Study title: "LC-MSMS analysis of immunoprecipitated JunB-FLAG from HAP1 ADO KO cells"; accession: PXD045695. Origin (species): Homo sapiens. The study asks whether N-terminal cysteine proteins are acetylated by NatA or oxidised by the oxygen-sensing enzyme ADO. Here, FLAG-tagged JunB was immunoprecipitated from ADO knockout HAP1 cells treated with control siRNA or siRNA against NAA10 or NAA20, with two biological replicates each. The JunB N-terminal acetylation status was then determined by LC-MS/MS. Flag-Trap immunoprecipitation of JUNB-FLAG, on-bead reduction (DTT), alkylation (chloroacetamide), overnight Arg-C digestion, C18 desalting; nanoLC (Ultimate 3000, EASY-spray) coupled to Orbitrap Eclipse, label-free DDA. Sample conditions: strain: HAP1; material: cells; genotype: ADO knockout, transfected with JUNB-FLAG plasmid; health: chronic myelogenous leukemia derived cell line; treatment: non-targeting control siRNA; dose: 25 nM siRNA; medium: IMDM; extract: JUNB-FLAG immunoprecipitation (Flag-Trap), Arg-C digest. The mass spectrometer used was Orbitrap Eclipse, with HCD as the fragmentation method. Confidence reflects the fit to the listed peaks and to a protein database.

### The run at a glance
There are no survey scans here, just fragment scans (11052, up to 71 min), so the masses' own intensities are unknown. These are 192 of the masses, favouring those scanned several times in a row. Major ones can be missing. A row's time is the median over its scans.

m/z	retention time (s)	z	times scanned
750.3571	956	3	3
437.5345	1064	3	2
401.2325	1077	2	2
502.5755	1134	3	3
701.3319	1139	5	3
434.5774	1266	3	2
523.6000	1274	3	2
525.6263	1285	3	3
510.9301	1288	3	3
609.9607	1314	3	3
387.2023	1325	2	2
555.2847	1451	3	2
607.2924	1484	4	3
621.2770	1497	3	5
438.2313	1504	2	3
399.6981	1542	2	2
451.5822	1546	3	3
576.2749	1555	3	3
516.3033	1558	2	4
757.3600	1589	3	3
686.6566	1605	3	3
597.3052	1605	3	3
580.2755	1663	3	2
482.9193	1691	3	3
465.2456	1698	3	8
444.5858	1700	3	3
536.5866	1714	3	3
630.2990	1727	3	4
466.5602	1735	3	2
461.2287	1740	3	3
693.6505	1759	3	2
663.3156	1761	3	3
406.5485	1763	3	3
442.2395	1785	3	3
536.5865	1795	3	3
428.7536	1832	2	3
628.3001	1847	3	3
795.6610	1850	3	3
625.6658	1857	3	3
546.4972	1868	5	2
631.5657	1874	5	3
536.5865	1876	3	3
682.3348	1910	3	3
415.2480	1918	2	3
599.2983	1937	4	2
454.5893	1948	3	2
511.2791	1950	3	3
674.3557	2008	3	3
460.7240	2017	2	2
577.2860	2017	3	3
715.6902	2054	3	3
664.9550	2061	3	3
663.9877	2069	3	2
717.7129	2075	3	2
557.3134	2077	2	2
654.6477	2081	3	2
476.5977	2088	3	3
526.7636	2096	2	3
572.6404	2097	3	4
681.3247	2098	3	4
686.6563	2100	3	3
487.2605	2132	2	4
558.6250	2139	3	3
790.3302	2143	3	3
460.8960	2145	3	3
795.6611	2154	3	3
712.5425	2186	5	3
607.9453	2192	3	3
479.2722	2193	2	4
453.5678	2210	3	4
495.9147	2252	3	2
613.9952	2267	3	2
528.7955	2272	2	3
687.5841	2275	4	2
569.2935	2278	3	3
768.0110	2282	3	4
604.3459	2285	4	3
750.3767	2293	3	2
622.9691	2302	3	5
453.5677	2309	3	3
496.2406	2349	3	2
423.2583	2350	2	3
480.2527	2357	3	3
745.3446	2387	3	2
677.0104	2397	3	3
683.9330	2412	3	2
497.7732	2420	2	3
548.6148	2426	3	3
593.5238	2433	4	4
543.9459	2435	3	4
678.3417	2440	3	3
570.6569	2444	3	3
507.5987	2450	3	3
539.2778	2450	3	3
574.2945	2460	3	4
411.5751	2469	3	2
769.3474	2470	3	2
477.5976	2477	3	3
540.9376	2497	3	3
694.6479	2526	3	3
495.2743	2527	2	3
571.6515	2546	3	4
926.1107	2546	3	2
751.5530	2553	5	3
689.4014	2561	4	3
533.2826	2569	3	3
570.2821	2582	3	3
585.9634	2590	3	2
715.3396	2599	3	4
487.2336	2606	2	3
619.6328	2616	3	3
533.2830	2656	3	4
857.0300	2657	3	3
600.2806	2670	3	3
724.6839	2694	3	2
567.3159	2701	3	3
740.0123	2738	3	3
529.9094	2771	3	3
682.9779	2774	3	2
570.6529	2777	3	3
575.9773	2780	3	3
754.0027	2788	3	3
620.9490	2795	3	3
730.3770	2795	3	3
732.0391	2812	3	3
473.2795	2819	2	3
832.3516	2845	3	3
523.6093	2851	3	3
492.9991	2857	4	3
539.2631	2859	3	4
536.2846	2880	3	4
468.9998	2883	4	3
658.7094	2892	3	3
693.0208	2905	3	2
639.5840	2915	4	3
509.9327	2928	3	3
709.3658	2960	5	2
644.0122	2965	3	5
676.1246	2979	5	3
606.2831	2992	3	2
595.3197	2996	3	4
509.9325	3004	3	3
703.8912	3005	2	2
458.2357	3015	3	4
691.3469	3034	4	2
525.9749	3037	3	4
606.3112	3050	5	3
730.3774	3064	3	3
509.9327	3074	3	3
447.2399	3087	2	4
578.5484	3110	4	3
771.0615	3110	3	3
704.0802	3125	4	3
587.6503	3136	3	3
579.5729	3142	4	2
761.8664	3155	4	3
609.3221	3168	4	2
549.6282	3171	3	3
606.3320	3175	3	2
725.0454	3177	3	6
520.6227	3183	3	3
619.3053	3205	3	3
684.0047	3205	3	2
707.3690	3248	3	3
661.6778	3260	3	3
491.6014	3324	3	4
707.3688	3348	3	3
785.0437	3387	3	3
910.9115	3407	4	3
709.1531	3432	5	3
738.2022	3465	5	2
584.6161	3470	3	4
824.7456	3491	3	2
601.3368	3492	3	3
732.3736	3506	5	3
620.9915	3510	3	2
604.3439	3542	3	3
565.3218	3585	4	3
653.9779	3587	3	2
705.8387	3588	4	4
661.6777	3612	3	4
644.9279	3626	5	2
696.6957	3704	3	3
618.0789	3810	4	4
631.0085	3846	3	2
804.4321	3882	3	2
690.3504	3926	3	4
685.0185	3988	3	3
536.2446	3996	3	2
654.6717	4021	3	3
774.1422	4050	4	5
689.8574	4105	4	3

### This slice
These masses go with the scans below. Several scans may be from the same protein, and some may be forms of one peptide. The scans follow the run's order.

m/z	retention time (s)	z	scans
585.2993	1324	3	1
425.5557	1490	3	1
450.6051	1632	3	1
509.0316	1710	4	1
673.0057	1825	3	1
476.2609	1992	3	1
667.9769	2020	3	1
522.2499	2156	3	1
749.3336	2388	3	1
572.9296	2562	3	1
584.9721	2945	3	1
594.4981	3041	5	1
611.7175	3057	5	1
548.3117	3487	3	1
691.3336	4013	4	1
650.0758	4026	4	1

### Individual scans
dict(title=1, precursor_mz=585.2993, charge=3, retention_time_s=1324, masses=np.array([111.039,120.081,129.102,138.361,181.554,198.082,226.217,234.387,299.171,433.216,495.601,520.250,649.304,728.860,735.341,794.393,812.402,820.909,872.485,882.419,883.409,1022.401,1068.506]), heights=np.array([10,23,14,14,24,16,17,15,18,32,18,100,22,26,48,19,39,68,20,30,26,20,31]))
Best match: IGQTGTKSVFSQSGNSR
Posterior probability: 0.90
Peak assignments: immonium F at 120.081 | b(3) at 299.171 | y(4) at 433.216 | y(5) at 520.250 | y(7) at 735.341 | y(16)-17^2 at 812.402 | y(16)^2 at 820.909 | b(9) at 872.485 | y(8) at 882.419 | y(10) at 1068.506

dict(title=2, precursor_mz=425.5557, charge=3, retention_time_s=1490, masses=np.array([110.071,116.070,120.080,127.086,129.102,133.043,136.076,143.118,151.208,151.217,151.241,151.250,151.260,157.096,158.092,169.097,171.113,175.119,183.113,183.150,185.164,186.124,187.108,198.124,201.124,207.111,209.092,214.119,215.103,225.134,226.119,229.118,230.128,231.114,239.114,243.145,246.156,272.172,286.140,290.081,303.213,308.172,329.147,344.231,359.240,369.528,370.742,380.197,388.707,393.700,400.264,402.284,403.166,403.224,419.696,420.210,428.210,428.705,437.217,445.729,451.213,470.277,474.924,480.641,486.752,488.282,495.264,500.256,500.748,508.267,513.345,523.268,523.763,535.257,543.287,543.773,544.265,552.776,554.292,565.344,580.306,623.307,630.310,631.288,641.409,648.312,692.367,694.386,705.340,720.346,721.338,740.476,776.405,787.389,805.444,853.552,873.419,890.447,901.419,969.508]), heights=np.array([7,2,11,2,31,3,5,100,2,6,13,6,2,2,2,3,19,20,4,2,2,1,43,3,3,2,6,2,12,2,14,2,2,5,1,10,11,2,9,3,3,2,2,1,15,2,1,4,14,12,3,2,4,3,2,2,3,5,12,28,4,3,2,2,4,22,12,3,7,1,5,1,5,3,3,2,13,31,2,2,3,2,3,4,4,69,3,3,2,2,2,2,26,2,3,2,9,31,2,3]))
Best match: GLDVNKC(+57.02)EIAR
Posterior probability: 0.99
Peak assignments: immonium C(cam) at 133.043 | a(2) at 143.118 | y(1)-17 at 158.092 | b(2) at 171.113 | y(1) at 175.119 | internal VN-28 at 186.124 | internal DV-28 at 187.108 | internal LD-28 at 201.124 | internal VN at 214.119 | internal DV at 215.103 | internal LD at 229.118 | internal NK at 243.145 | y(2) at 246.156 | b(3) at 286.140 | internal C(+57.02)E at 290.081 | internal DVN at 329.147 | y(3) at 359.240 | y(6)-17^2 at 380.197 | y(6)^2 at 388.707 | internal C(+57.02)EI at 403.166 | y(7)-17^2 at 437.217 | y(7)^2 at 445.729 | y(8)-17^2 at 486.752 | y(4) at 488.282 | y(8)^2 at 495.264 | y(9)-18^2 at 543.773 | y(9)-17^2 at 544.265 | y(9)^2 at 552.776 | y(5)-17 at 631.288 | y(5) at 648.312 | y(6) at 776.405 | y(7)-17 at 873.419 | y(7) at 890.447

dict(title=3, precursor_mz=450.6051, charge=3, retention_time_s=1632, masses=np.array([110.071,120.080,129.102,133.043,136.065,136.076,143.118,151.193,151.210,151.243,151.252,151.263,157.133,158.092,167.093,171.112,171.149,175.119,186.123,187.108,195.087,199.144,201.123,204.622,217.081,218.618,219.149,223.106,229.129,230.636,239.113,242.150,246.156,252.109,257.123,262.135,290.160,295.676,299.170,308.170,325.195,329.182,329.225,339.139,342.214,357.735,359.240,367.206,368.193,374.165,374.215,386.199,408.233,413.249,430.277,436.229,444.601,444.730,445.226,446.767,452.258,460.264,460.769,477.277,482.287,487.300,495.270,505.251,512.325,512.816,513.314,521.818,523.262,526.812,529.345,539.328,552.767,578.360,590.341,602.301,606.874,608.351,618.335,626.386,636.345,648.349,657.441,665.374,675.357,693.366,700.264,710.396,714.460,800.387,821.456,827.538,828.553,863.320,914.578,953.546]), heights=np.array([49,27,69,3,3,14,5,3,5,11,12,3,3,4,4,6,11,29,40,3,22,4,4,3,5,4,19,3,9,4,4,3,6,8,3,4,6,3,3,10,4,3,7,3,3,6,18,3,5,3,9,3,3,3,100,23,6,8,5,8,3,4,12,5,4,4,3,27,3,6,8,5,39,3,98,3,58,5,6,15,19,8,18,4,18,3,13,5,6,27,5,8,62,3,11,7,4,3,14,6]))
Best match: HGLQSLGKVAIAR
Posterior probability: 0.99
Peak assignments: immonium H at 110.071 | internal GL-28 at 143.118 | y(1)-17 at 158.092 | a(2) at 167.093 | internal GL at 171.112 | y(1) at 175.119 | internal GK at 186.123 | b(2) at 195.087 | internal SL at 201.123 | b(4)^2 at 218.618 | y(2)-17 at 229.129 | internal LQ at 242.150 | y(2) at 246.156 | b(5)^2 at 262.135 | b(3)-18 at 290.160 | internal GLQ at 299.170 | b(3) at 308.170 | internal LQS at 329.182 | y(6)^2 at 329.225 | y(3)-17 at 342.214 | y(7)^2 at 357.735 | y(3) at 359.240 | a(4) at 408.233 | y(4)-17 at 413.249 | y(4) at 430.277 | b(4) at 436.229 | precursor-18^3 at 444.601 | b(9)-17^2 at 452.258 | b(9)^2 at 460.769 | a(5) at 495.270 | b(5)-18 at 505.251 | y(5)-17 at 512.325 | y(10)-18^2 at 512.816 | y(10)-17^2 at 513.314 | y(10)^2 at 521.818 | b(5) at 523.262 | y(5) at 529.345 | y(11)^2 at 578.360 | y(12)^2 at 606.874 | a(6) at 608.351 | b(6)-18 at 618.335 | b(6) at 636.345 | y(6) at 657.441 | a(7) at 665.374 | b(7)-18 at 675.357 | b(7) at 693.366 | y(7) at 714.460 | b(8) at 821.456 | y(8) at 827.538 | y(9) at 914.578

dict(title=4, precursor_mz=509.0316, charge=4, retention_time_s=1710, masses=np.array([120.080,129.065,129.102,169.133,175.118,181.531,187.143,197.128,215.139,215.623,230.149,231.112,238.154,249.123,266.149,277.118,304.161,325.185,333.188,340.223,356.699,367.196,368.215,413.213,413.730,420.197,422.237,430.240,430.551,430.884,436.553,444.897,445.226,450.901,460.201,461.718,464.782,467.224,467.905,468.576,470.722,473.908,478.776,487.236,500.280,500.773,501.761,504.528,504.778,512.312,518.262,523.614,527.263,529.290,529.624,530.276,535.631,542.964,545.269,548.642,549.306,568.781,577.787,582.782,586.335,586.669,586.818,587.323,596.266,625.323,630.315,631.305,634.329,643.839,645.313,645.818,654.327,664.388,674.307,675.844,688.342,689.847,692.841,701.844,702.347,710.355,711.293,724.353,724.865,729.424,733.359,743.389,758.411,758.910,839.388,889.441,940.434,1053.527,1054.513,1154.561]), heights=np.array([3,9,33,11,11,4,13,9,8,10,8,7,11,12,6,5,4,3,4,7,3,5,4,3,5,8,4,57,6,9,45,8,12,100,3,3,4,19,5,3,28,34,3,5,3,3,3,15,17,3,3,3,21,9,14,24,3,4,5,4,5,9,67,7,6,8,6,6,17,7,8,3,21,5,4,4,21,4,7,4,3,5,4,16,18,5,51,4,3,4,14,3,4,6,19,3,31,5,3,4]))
Best match: EFLKTKNLGLSKEDPASR
Posterior probability: 0.99
Peak assignments: immonium F at 120.080 | y(1) at 175.118 | y(4)^2 at 215.623 | a(2) at 249.123 | b(2) at 277.118 | y(3) at 333.188 | y(4)-17 at 413.213 | b(7)-18^2 at 422.237 | y(4) at 430.240 | y(8)^2 at 445.226 | internal SKED at 460.201 | b(8)-18^2 at 478.776 | b(4)-18 at 500.280 | y(9)^2 at 501.761 | precursor-18^4 at 504.528 | precursor-17^4 at 504.778 | y(5)-18 at 527.263 | y(10)^2 at 530.276 | y(5) at 545.269 | y(15)^3 at 548.642 | y(16)^3 at 586.335 | y(16)^3 isotope at 586.669 | y(11)^2 at 586.818 | y(11)^2 isotope at 587.323 | y(12)^2 at 643.839 | y(6) at 674.307 | b(6)-18 at 729.424 | y(14)^2 at 758.411 | y(14)^2 isotope at 758.910 | y(8) at 889.441

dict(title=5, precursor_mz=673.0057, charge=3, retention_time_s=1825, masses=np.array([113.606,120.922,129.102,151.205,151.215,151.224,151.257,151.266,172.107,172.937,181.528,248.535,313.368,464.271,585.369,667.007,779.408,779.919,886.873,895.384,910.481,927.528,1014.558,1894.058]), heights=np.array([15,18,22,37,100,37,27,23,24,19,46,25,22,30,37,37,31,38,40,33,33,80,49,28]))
Best match: QAEMGTQEKSPGTSPLLSR
Posterior probability: 0.60
Peak assignments: a(2) at 172.107 | y(9)^2 at 464.271 | y(5) at 585.369 | precursor-18^3 at 667.007 | y(15)^2 at 779.408 | y(9)-17 at 910.481 | y(9) at 927.528 | y(10) at 1014.558

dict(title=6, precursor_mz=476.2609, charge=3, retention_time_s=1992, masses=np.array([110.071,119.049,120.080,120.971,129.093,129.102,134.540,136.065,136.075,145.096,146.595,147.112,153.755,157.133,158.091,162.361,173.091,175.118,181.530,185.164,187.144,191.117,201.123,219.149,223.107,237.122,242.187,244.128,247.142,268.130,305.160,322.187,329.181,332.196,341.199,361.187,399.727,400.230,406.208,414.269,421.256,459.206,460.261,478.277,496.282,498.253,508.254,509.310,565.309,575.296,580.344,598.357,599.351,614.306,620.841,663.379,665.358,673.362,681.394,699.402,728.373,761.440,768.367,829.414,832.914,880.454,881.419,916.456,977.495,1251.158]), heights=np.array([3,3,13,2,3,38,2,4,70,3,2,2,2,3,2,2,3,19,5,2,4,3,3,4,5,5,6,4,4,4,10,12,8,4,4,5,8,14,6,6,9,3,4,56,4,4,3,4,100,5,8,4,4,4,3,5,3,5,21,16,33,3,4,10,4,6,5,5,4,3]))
Best match: LKATPSTYSGVFR
Posterior probability: 0.98
Peak assignments: immonium F at 120.080 | immonium Y at 136.075 | internal AT-28 at 145.096 | y(1)-17 at 158.091 | internal AT at 173.091 | y(1) at 175.118 | internal VF-28 at 219.149 | b(2) at 242.187 | internal SGV at 244.128 | internal VF at 247.142 | y(2)-17 at 305.160 | y(2) at 322.187 | b(7)-18^2 at 341.199 | y(7)-18^2 at 406.208 | b(4) at 414.269 | y(3) at 421.256 | y(4) at 478.277 | y(9)-18^2 at 498.253 | y(5) at 565.309 | b(6)-18 at 580.344 | b(6) at 598.357 | b(7)-18 at 681.394 | b(7) at 699.402 | y(6) at 728.373 | y(7) at 829.414 | y(8) at 916.456

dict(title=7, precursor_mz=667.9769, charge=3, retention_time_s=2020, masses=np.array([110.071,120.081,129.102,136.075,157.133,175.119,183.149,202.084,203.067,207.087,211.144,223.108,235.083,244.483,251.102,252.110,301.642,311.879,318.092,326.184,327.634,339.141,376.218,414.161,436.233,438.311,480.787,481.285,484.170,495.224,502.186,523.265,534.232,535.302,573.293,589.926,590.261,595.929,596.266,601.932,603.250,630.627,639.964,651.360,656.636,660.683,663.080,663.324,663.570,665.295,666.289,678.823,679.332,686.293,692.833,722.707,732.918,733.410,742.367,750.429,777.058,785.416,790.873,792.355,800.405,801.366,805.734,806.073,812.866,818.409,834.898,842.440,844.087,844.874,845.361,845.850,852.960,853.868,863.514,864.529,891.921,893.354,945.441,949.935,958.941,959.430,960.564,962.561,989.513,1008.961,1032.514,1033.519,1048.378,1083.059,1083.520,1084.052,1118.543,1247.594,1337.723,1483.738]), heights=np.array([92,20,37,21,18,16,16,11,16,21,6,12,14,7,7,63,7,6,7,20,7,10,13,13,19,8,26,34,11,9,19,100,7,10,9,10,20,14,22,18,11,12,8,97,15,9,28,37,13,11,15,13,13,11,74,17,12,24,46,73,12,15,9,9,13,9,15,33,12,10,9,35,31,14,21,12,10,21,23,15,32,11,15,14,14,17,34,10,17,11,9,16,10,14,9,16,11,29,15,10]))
Best match: ALVRESEGFEEHVPSDNS
Posterior probability: 0.90
Peak assignments: immonium H at 110.071 | immonium F at 120.081 | a(2) at 157.133 | y(2)-18 at 202.084 | y(2)-17 at 203.067 | y(3)-17 at 318.092 | internal PSDN at 414.161 | internal EEHV at 495.224 | y(5)-17 at 502.186 | b(12)^2 at 692.833 | b(13)^2 at 742.367 | b(7) at 785.416 | b(8) at 842.440 | b(16)^2 at 891.921 | b(9) at 989.513 | b(10) at 1118.543 | b(11) at 1247.594 | b(13) at 1483.738

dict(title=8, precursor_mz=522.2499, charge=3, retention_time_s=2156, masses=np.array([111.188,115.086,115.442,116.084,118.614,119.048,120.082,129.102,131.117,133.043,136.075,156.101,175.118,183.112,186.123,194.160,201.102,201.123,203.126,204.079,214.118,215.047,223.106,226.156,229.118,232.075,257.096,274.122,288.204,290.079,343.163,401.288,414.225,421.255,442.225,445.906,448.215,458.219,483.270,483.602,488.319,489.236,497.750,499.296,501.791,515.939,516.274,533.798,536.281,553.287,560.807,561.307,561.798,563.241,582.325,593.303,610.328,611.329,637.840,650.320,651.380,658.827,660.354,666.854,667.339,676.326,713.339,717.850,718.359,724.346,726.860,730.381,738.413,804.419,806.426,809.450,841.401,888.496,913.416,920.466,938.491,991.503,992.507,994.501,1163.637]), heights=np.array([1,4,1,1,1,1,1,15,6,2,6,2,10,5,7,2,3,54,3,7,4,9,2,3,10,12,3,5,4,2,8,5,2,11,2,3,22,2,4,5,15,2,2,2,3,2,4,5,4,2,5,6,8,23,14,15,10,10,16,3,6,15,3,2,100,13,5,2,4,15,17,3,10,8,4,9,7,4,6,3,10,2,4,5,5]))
Best match: AC(+57.02)PREVQMGDFVR
Posterior probability: 0.99
Peak assignments: immonium F at 120.082 | immonium C(cam) at 133.043 | y(1) at 175.118 | a(2) at 204.079 | b(2) at 232.075 | y(3) at 421.255 | y(4) at 536.281 | y(5) at 593.303 | internal PREVQ at 610.328 | y(11)-17^2 at 658.827 | y(11)^2 at 667.339 | b(6) at 713.339 | y(6) at 724.346 | b(7) at 841.401
Apparently also in the isolation window: LC(+57.02)EPKEASYSLIR (3+, m/z 522.60): b(2) at 274.122 | y(2) at 288.204 | y(3) at 401.288 | y(4) at 488.319 | y(5) at 651.380 | y(6) at 738.413 | y(7) at 809.450 | y(8) at 938.491 | y(10) at 1163.637

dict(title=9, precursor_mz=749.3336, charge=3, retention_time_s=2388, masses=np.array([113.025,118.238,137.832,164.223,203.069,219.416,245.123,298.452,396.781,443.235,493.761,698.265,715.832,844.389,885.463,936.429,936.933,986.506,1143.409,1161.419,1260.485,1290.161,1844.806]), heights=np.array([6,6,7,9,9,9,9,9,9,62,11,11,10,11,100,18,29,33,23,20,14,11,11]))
Best match: KC(+57.02)MDYSSDSSVTPSGSPWVR
Posterior probability: 0.60
Peak assignments: y(8)^2 at 443.235 | y(9)^2 at 493.761 | b(5) at 698.265 | y(8) at 885.463 | y(9) at 986.506 | b(10)-18 at 1143.409 | b(10) at 1161.419 | b(11) at 1260.485

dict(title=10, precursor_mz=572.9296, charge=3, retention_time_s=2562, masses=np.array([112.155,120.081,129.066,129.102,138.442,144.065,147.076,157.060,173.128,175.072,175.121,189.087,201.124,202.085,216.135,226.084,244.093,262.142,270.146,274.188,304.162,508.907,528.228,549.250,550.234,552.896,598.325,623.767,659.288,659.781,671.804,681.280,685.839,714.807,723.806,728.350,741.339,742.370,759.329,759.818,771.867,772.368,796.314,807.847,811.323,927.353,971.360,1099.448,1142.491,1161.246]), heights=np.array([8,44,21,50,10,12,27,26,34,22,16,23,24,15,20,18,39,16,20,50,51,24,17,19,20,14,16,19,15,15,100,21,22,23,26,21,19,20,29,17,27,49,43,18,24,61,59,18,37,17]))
Best match: SSSLSLSKMDFDDER
Posterior probability: 0.99
Peak assignments: immonium F at 120.081 | a(2) at 147.076 | b(2)-18 at 157.060 | internal SL-28 at 173.128 | b(2) at 175.072 | y(1) at 175.121 | internal SL at 201.124 | internal SK at 216.135 | b(3)-18 at 244.093 | y(2) at 304.162 | y(8)^2 at 528.228 | y(11)^2 at 671.804 | y(5) at 681.280 | y(12)^2 at 728.350 | y(13)^2 at 771.867 | y(13)^2 isotope at 772.368 | y(6) at 796.314 | y(7) at 927.353 | y(9) at 1142.491

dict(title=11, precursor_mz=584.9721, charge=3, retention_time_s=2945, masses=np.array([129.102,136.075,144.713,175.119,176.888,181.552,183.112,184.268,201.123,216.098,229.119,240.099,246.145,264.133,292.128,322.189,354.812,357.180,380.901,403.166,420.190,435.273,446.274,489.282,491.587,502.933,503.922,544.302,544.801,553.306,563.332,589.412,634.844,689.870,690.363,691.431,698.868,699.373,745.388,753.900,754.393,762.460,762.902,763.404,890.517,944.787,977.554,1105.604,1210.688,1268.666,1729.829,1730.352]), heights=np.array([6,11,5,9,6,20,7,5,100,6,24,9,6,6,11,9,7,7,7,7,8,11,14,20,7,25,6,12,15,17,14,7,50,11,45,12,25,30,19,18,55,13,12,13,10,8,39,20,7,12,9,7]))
Best match: DLQQYQSQAKQLFR
Posterior probability: 0.99
Peak assignments: immonium Y at 136.075 | y(1) at 175.119 | a(2) at 201.123 | internal QS at 216.098 | b(2) at 229.119 | internal QY-28 at 264.133 | internal QY at 292.128 | y(2) at 322.189 | b(3) at 357.180 | internal QQY at 420.190 | y(3) at 435.273 | y(8)^2 at 489.282 | y(9)-18^2 at 544.302 | y(9)-17^2 at 544.801 | y(9)^2 at 553.306 | y(4) at 563.332 | y(10)^2 at 634.844 | y(11)-18^2 at 689.870 | y(11)-17^2 at 690.363 | y(5) at 691.431 | y(11)^2 at 698.868 | y(11)^2 isotope at 699.373 | y(12)-18^2 at 753.900 | y(12)-17^2 at 754.393 | y(6) at 762.460 | y(12)^2 at 762.902 | y(12)^2 isotope at 763.404 | y(7) at 890.517 | y(8) at 977.554 | y(9) at 1105.604 | y(10) at 1268.666

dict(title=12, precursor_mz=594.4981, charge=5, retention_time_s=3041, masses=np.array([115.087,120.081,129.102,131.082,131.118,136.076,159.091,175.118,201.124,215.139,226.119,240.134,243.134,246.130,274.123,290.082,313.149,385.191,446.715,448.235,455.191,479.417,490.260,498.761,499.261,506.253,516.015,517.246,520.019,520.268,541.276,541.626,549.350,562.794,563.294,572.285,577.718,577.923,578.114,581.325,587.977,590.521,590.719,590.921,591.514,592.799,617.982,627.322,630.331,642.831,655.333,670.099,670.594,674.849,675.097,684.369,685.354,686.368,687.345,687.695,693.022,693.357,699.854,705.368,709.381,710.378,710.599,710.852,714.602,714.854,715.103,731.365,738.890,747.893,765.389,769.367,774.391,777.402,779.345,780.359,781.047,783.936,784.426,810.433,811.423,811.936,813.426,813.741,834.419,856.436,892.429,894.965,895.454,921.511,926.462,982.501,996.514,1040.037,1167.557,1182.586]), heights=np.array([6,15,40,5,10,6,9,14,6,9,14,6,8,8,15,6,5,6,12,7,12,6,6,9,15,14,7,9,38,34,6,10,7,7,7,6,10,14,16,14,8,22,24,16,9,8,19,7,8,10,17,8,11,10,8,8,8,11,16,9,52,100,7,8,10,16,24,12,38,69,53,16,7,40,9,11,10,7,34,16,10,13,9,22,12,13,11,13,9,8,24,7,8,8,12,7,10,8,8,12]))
Best match: LC(+57.02)EKVFDPQNDKPSKWWTC(+57.02)FVKR
Posterior probability: 0.99
Peak assignments: immonium F at 120.081 | immonium W at 159.091 | y(1) at 175.118 | a(2) at 246.130 | b(2) at 274.123 | b(7)^2 at 446.715 | internal DPQN at 455.191 | y(7)^2 at 498.761 | internal C(+57.02)EKV at 517.246 | y(12)^3 at 541.626 | y(4) at 549.350 | y(14)^3 at 617.982 | b(5) at 630.331 | y(16)^3 at 693.022 | y(16)^3 isotope at 693.357 | y(5) at 709.381 | y(17)^3 at 731.365 | y(11)-18^2 at 738.890 | y(11)^2 at 747.893 | b(6) at 777.402 | y(6) at 810.433 | y(12)^2 at 811.936 | b(7) at 892.429 | y(14)^2 at 926.462 | y(7) at 996.514 | y(8) at 1182.586

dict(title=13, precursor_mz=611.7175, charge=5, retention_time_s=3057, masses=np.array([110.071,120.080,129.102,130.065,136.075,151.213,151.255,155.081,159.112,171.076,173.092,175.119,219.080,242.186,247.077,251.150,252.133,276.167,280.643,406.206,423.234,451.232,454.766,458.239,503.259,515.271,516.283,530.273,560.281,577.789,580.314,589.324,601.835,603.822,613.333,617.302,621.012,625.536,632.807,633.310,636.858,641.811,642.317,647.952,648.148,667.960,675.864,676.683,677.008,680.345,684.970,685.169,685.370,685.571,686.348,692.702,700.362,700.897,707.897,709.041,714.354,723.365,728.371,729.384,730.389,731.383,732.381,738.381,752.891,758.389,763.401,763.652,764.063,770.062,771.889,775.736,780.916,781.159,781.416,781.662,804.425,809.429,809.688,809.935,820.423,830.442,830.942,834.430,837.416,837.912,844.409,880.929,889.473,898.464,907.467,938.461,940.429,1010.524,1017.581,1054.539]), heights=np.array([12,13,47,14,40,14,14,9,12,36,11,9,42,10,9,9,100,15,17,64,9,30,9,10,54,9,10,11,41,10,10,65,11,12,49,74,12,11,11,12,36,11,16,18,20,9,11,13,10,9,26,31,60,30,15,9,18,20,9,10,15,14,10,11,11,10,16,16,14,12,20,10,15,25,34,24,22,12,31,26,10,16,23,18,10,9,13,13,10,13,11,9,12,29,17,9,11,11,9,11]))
Best match: AELHPVELKPFQDYQKLSSNLGGPGSSR
Posterior probability: 0.90
Peak assignments: immonium H at 110.071 | immonium F at 120.080 | immonium Y at 136.075 | a(2) at 173.092 | y(1) at 175.119 | y(5)^2 at 252.133 | y(6)^2 at 280.643 | y(4) at 406.206 | a(4) at 423.234 | b(4) at 451.232 | y(5) at 503.259 | b(5)-18 at 530.273 | y(6) at 560.281 | y(7) at 617.302 | y(14)-18^2 at 685.370 | y(8) at 730.389 | b(13)^2 at 752.891 | b(7)-18 at 758.389 | b(20)^3 at 775.736 | b(14)^2 at 834.430 | b(8) at 889.473 | b(15)^2 at 898.464 | b(17)-17^2 at 1010.524 | b(9) at 1017.581

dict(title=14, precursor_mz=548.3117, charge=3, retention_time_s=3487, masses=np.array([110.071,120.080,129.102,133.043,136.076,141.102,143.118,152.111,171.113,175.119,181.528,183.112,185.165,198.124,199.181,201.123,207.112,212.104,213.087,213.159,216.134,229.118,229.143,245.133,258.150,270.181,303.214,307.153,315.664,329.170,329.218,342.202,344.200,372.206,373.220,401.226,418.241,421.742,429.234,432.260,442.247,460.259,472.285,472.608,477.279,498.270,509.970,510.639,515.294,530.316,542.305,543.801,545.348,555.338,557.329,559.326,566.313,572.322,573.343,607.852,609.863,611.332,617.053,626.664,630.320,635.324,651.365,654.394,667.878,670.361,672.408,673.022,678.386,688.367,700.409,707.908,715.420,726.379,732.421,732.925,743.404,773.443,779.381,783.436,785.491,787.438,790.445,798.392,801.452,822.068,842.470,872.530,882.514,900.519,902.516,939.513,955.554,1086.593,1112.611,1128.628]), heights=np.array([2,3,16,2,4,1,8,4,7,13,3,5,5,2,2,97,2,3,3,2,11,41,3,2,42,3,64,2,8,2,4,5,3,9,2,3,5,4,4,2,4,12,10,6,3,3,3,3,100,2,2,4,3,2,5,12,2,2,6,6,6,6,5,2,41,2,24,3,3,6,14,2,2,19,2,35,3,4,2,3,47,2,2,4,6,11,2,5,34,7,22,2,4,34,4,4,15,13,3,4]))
Best match: DLLSKMLVIDPDKR
Posterior probability: 0.99
Peak assignments: y(2)^2 at 152.111 | y(1) at 175.119 | internal LV-28 at 185.165 | internal SK-18 at 198.124 | a(2) at 201.123 | internal DP at 213.087 | internal LV at 213.159 | internal SK at 216.134 | b(2) at 229.118 | internal ML at 245.133 | y(4)^2 at 258.150 | y(2) at 303.214 | y(5)-17^2 at 307.153 | y(5)^2 at 315.664 | internal LSK at 329.218 | b(3) at 342.202 | internal MLV at 344.200 | y(6)^2 at 372.206 | b(7)^2 at 401.226 | y(3) at 418.241 | y(7)^2 at 421.742 | b(4) at 429.234 | b(8)-17^2 at 442.247 | internal LSKM at 460.259 | y(4)-17 at 498.270 | y(13)^3 at 509.970 | y(4) at 515.294 | precursor-18^3 at 542.305 | y(9)^2 at 543.801 | b(5) at 557.329 | y(10)^2 at 607.852 | y(5) at 630.320 | y(11)^2 at 651.365 | b(6)-18 at 670.361 | b(6) at 688.367 | y(12)^2 at 707.908 | y(6)-17 at 726.379 | y(6) at 743.404 | b(7)-18 at 783.436 | b(7) at 801.452 | y(7) at 842.470 | a(8) at 872.530 | b(8)-18 at 882.514 | b(8) at 900.519 | y(8) at 955.554 | y(9) at 1086.593 | b(10) at 1128.628

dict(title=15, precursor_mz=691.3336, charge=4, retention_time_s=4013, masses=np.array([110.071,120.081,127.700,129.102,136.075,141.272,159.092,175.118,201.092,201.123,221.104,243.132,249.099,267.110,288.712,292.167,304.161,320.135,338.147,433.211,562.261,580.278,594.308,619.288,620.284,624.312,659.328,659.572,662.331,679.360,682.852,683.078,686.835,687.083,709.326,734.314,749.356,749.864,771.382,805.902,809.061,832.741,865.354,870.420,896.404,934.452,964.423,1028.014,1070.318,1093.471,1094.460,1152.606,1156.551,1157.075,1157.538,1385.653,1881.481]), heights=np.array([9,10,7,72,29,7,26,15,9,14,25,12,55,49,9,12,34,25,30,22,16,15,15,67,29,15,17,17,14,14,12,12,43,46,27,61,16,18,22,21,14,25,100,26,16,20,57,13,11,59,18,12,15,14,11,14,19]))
Best match: EHAIEEWKELIYKEVMDWEER
Posterior probability: 0.99
Peak assignments: immonium H at 110.071 | immonium Y at 136.075 | immonium W at 159.092 | y(1) at 175.118 | internal IE at 243.132 | b(2)-18 at 249.099 | b(2) at 267.110 | internal YK at 292.167 | y(2) at 304.161 | b(3)-18 at 320.135 | b(3) at 338.147 | y(3) at 433.211 | b(5)-18 at 562.261 | b(5) at 580.278 | y(4) at 619.288 | b(10)-18^2 at 624.312 | precursor-18^4 at 686.835 | precursor-17^4 at 687.083 | b(6) at 709.326 | y(5) at 734.314 | y(11)^2 at 749.356 | y(11)^2 isotope at 749.864 | b(12)^2 at 771.382 | y(12)^2 at 805.902 | y(18)^3 at 809.061 | y(19)^3 at 832.741 | y(6) at 865.354 | y(13)^2 at 870.420 | y(14)^2 at 934.452 | y(7) at 964.423 | y(8) at 1093.471 | y(17)^2 at 1156.551

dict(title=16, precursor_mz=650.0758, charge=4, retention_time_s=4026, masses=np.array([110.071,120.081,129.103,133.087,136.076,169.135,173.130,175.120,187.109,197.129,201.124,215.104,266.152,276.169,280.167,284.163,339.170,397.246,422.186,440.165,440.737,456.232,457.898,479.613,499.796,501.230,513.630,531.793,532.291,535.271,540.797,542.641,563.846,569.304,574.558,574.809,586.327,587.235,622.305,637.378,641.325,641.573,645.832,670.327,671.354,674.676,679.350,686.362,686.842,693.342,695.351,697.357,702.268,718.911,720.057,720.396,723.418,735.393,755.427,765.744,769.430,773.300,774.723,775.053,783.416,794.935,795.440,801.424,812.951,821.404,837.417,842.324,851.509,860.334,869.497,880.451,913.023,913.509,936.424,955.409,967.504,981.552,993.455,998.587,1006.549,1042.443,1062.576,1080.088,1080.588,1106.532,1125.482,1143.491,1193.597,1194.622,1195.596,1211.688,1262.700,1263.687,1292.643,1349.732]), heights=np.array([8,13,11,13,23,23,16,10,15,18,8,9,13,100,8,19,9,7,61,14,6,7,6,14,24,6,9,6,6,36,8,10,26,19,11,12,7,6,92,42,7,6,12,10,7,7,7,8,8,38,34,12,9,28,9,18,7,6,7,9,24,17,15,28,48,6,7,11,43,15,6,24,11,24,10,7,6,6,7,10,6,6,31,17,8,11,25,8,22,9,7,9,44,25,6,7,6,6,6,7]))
Best match: (+42.01)-MEHFDASLSTYFKALLGPRDTR
Posterior probability: 0.99
Peak assignments: immonium H at 110.071 | immonium F at 120.081 | immonium Y at 136.076 | y(1) at 175.120 | y(2) at 276.169 | b(3) at 440.165 | y(12)^3 at 479.613 | y(9)^2 at 499.796 | y(10)^2 at 563.846 | y(20)^4 at 574.558 | y(20)^4 isotope at 574.809 | b(4) at 587.235 | y(11)^2 at 637.378 | precursor-17^4 at 645.832 | b(5) at 702.268 | y(12)^2 at 718.911 | y(19)^3 at 720.057 | y(19)^3 isotope at 720.396 | y(20)^3 at 765.744 | y(13)^2 at 769.430 | b(6) at 773.300 | b(20)^3 at 774.723 | b(20)^3 isotope at 775.053 | y(14)^2 at 812.951 | b(7)-18 at 842.324 | b(7) at 860.334 | y(15)^2 at 869.497 | y(16)^2 at 913.023 | b(8)-18 at 955.409 | y(9)-17 at 981.552 | y(9) at 998.587 | b(9)-18 at 1042.443 | b(10)-18 at 1143.491

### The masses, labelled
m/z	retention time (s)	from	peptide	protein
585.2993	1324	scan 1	IGQTGTKSVFSQSGNSR	CDC27
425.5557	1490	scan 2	GLDVNKC(+57.02)EIAR	CORO1C
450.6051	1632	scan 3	HGLQSLGKVAIAR	PRRC2A
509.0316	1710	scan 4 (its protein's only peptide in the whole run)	EFLKTKNLGLSKEDPASR	ENTR1 (rests on one peptide)
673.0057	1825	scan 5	QAEMGTQEKSPGTSPLLSR (uncertain)	LARP6, if the peptide is right
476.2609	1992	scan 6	LKATPSTYSGVFR	PRRC2A
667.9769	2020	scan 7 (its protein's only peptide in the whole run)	ALVRESEGFEEHVPSDNS	YPEL5 (rests on one peptide)
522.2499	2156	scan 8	AC(+57.02)PREVQMGDFVR	FKBP10
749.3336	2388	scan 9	KC(+57.02)MDYSSDSSVTPSGSPWVR (uncertain)	LARP6, if the peptide is right
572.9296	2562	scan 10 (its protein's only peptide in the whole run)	SSSLSLSKMDFDDER	CPAP (rests on one peptide)
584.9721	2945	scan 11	DLQQYQSQAKQLFR	SEC22B
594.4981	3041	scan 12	LC(+57.02)EKVFDPQNDKPSKWWTC(+57.02)FVKR	ARPC3
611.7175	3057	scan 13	AELHPVELKPFQDYQKLSSNLGGPGSSR	PRRC2A
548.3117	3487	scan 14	DLLSKMLVIDPDKR	MAPK9
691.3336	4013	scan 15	EHAIEEWKELIYKEVMDWEER	MAPK9
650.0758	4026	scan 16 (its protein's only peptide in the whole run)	(+42.01)-MEHFDASLSTYFKALLGPRDTR	ELOVL5 (rests on one peptide)

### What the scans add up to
- Scans 3, 6 and 13: 3 peptides of Protein PRRC2A (PRRC2A, P48634). These scans cover residues 42-54, 2048-2075 and 2090-2102 of its 2157 residues.
- Scans 14 and 15: 2 peptides of Mitogen-activated protein kinase 9 (MAPK9, P45984). These scans cover residues 296-309 and 346-366 of its 424 residues.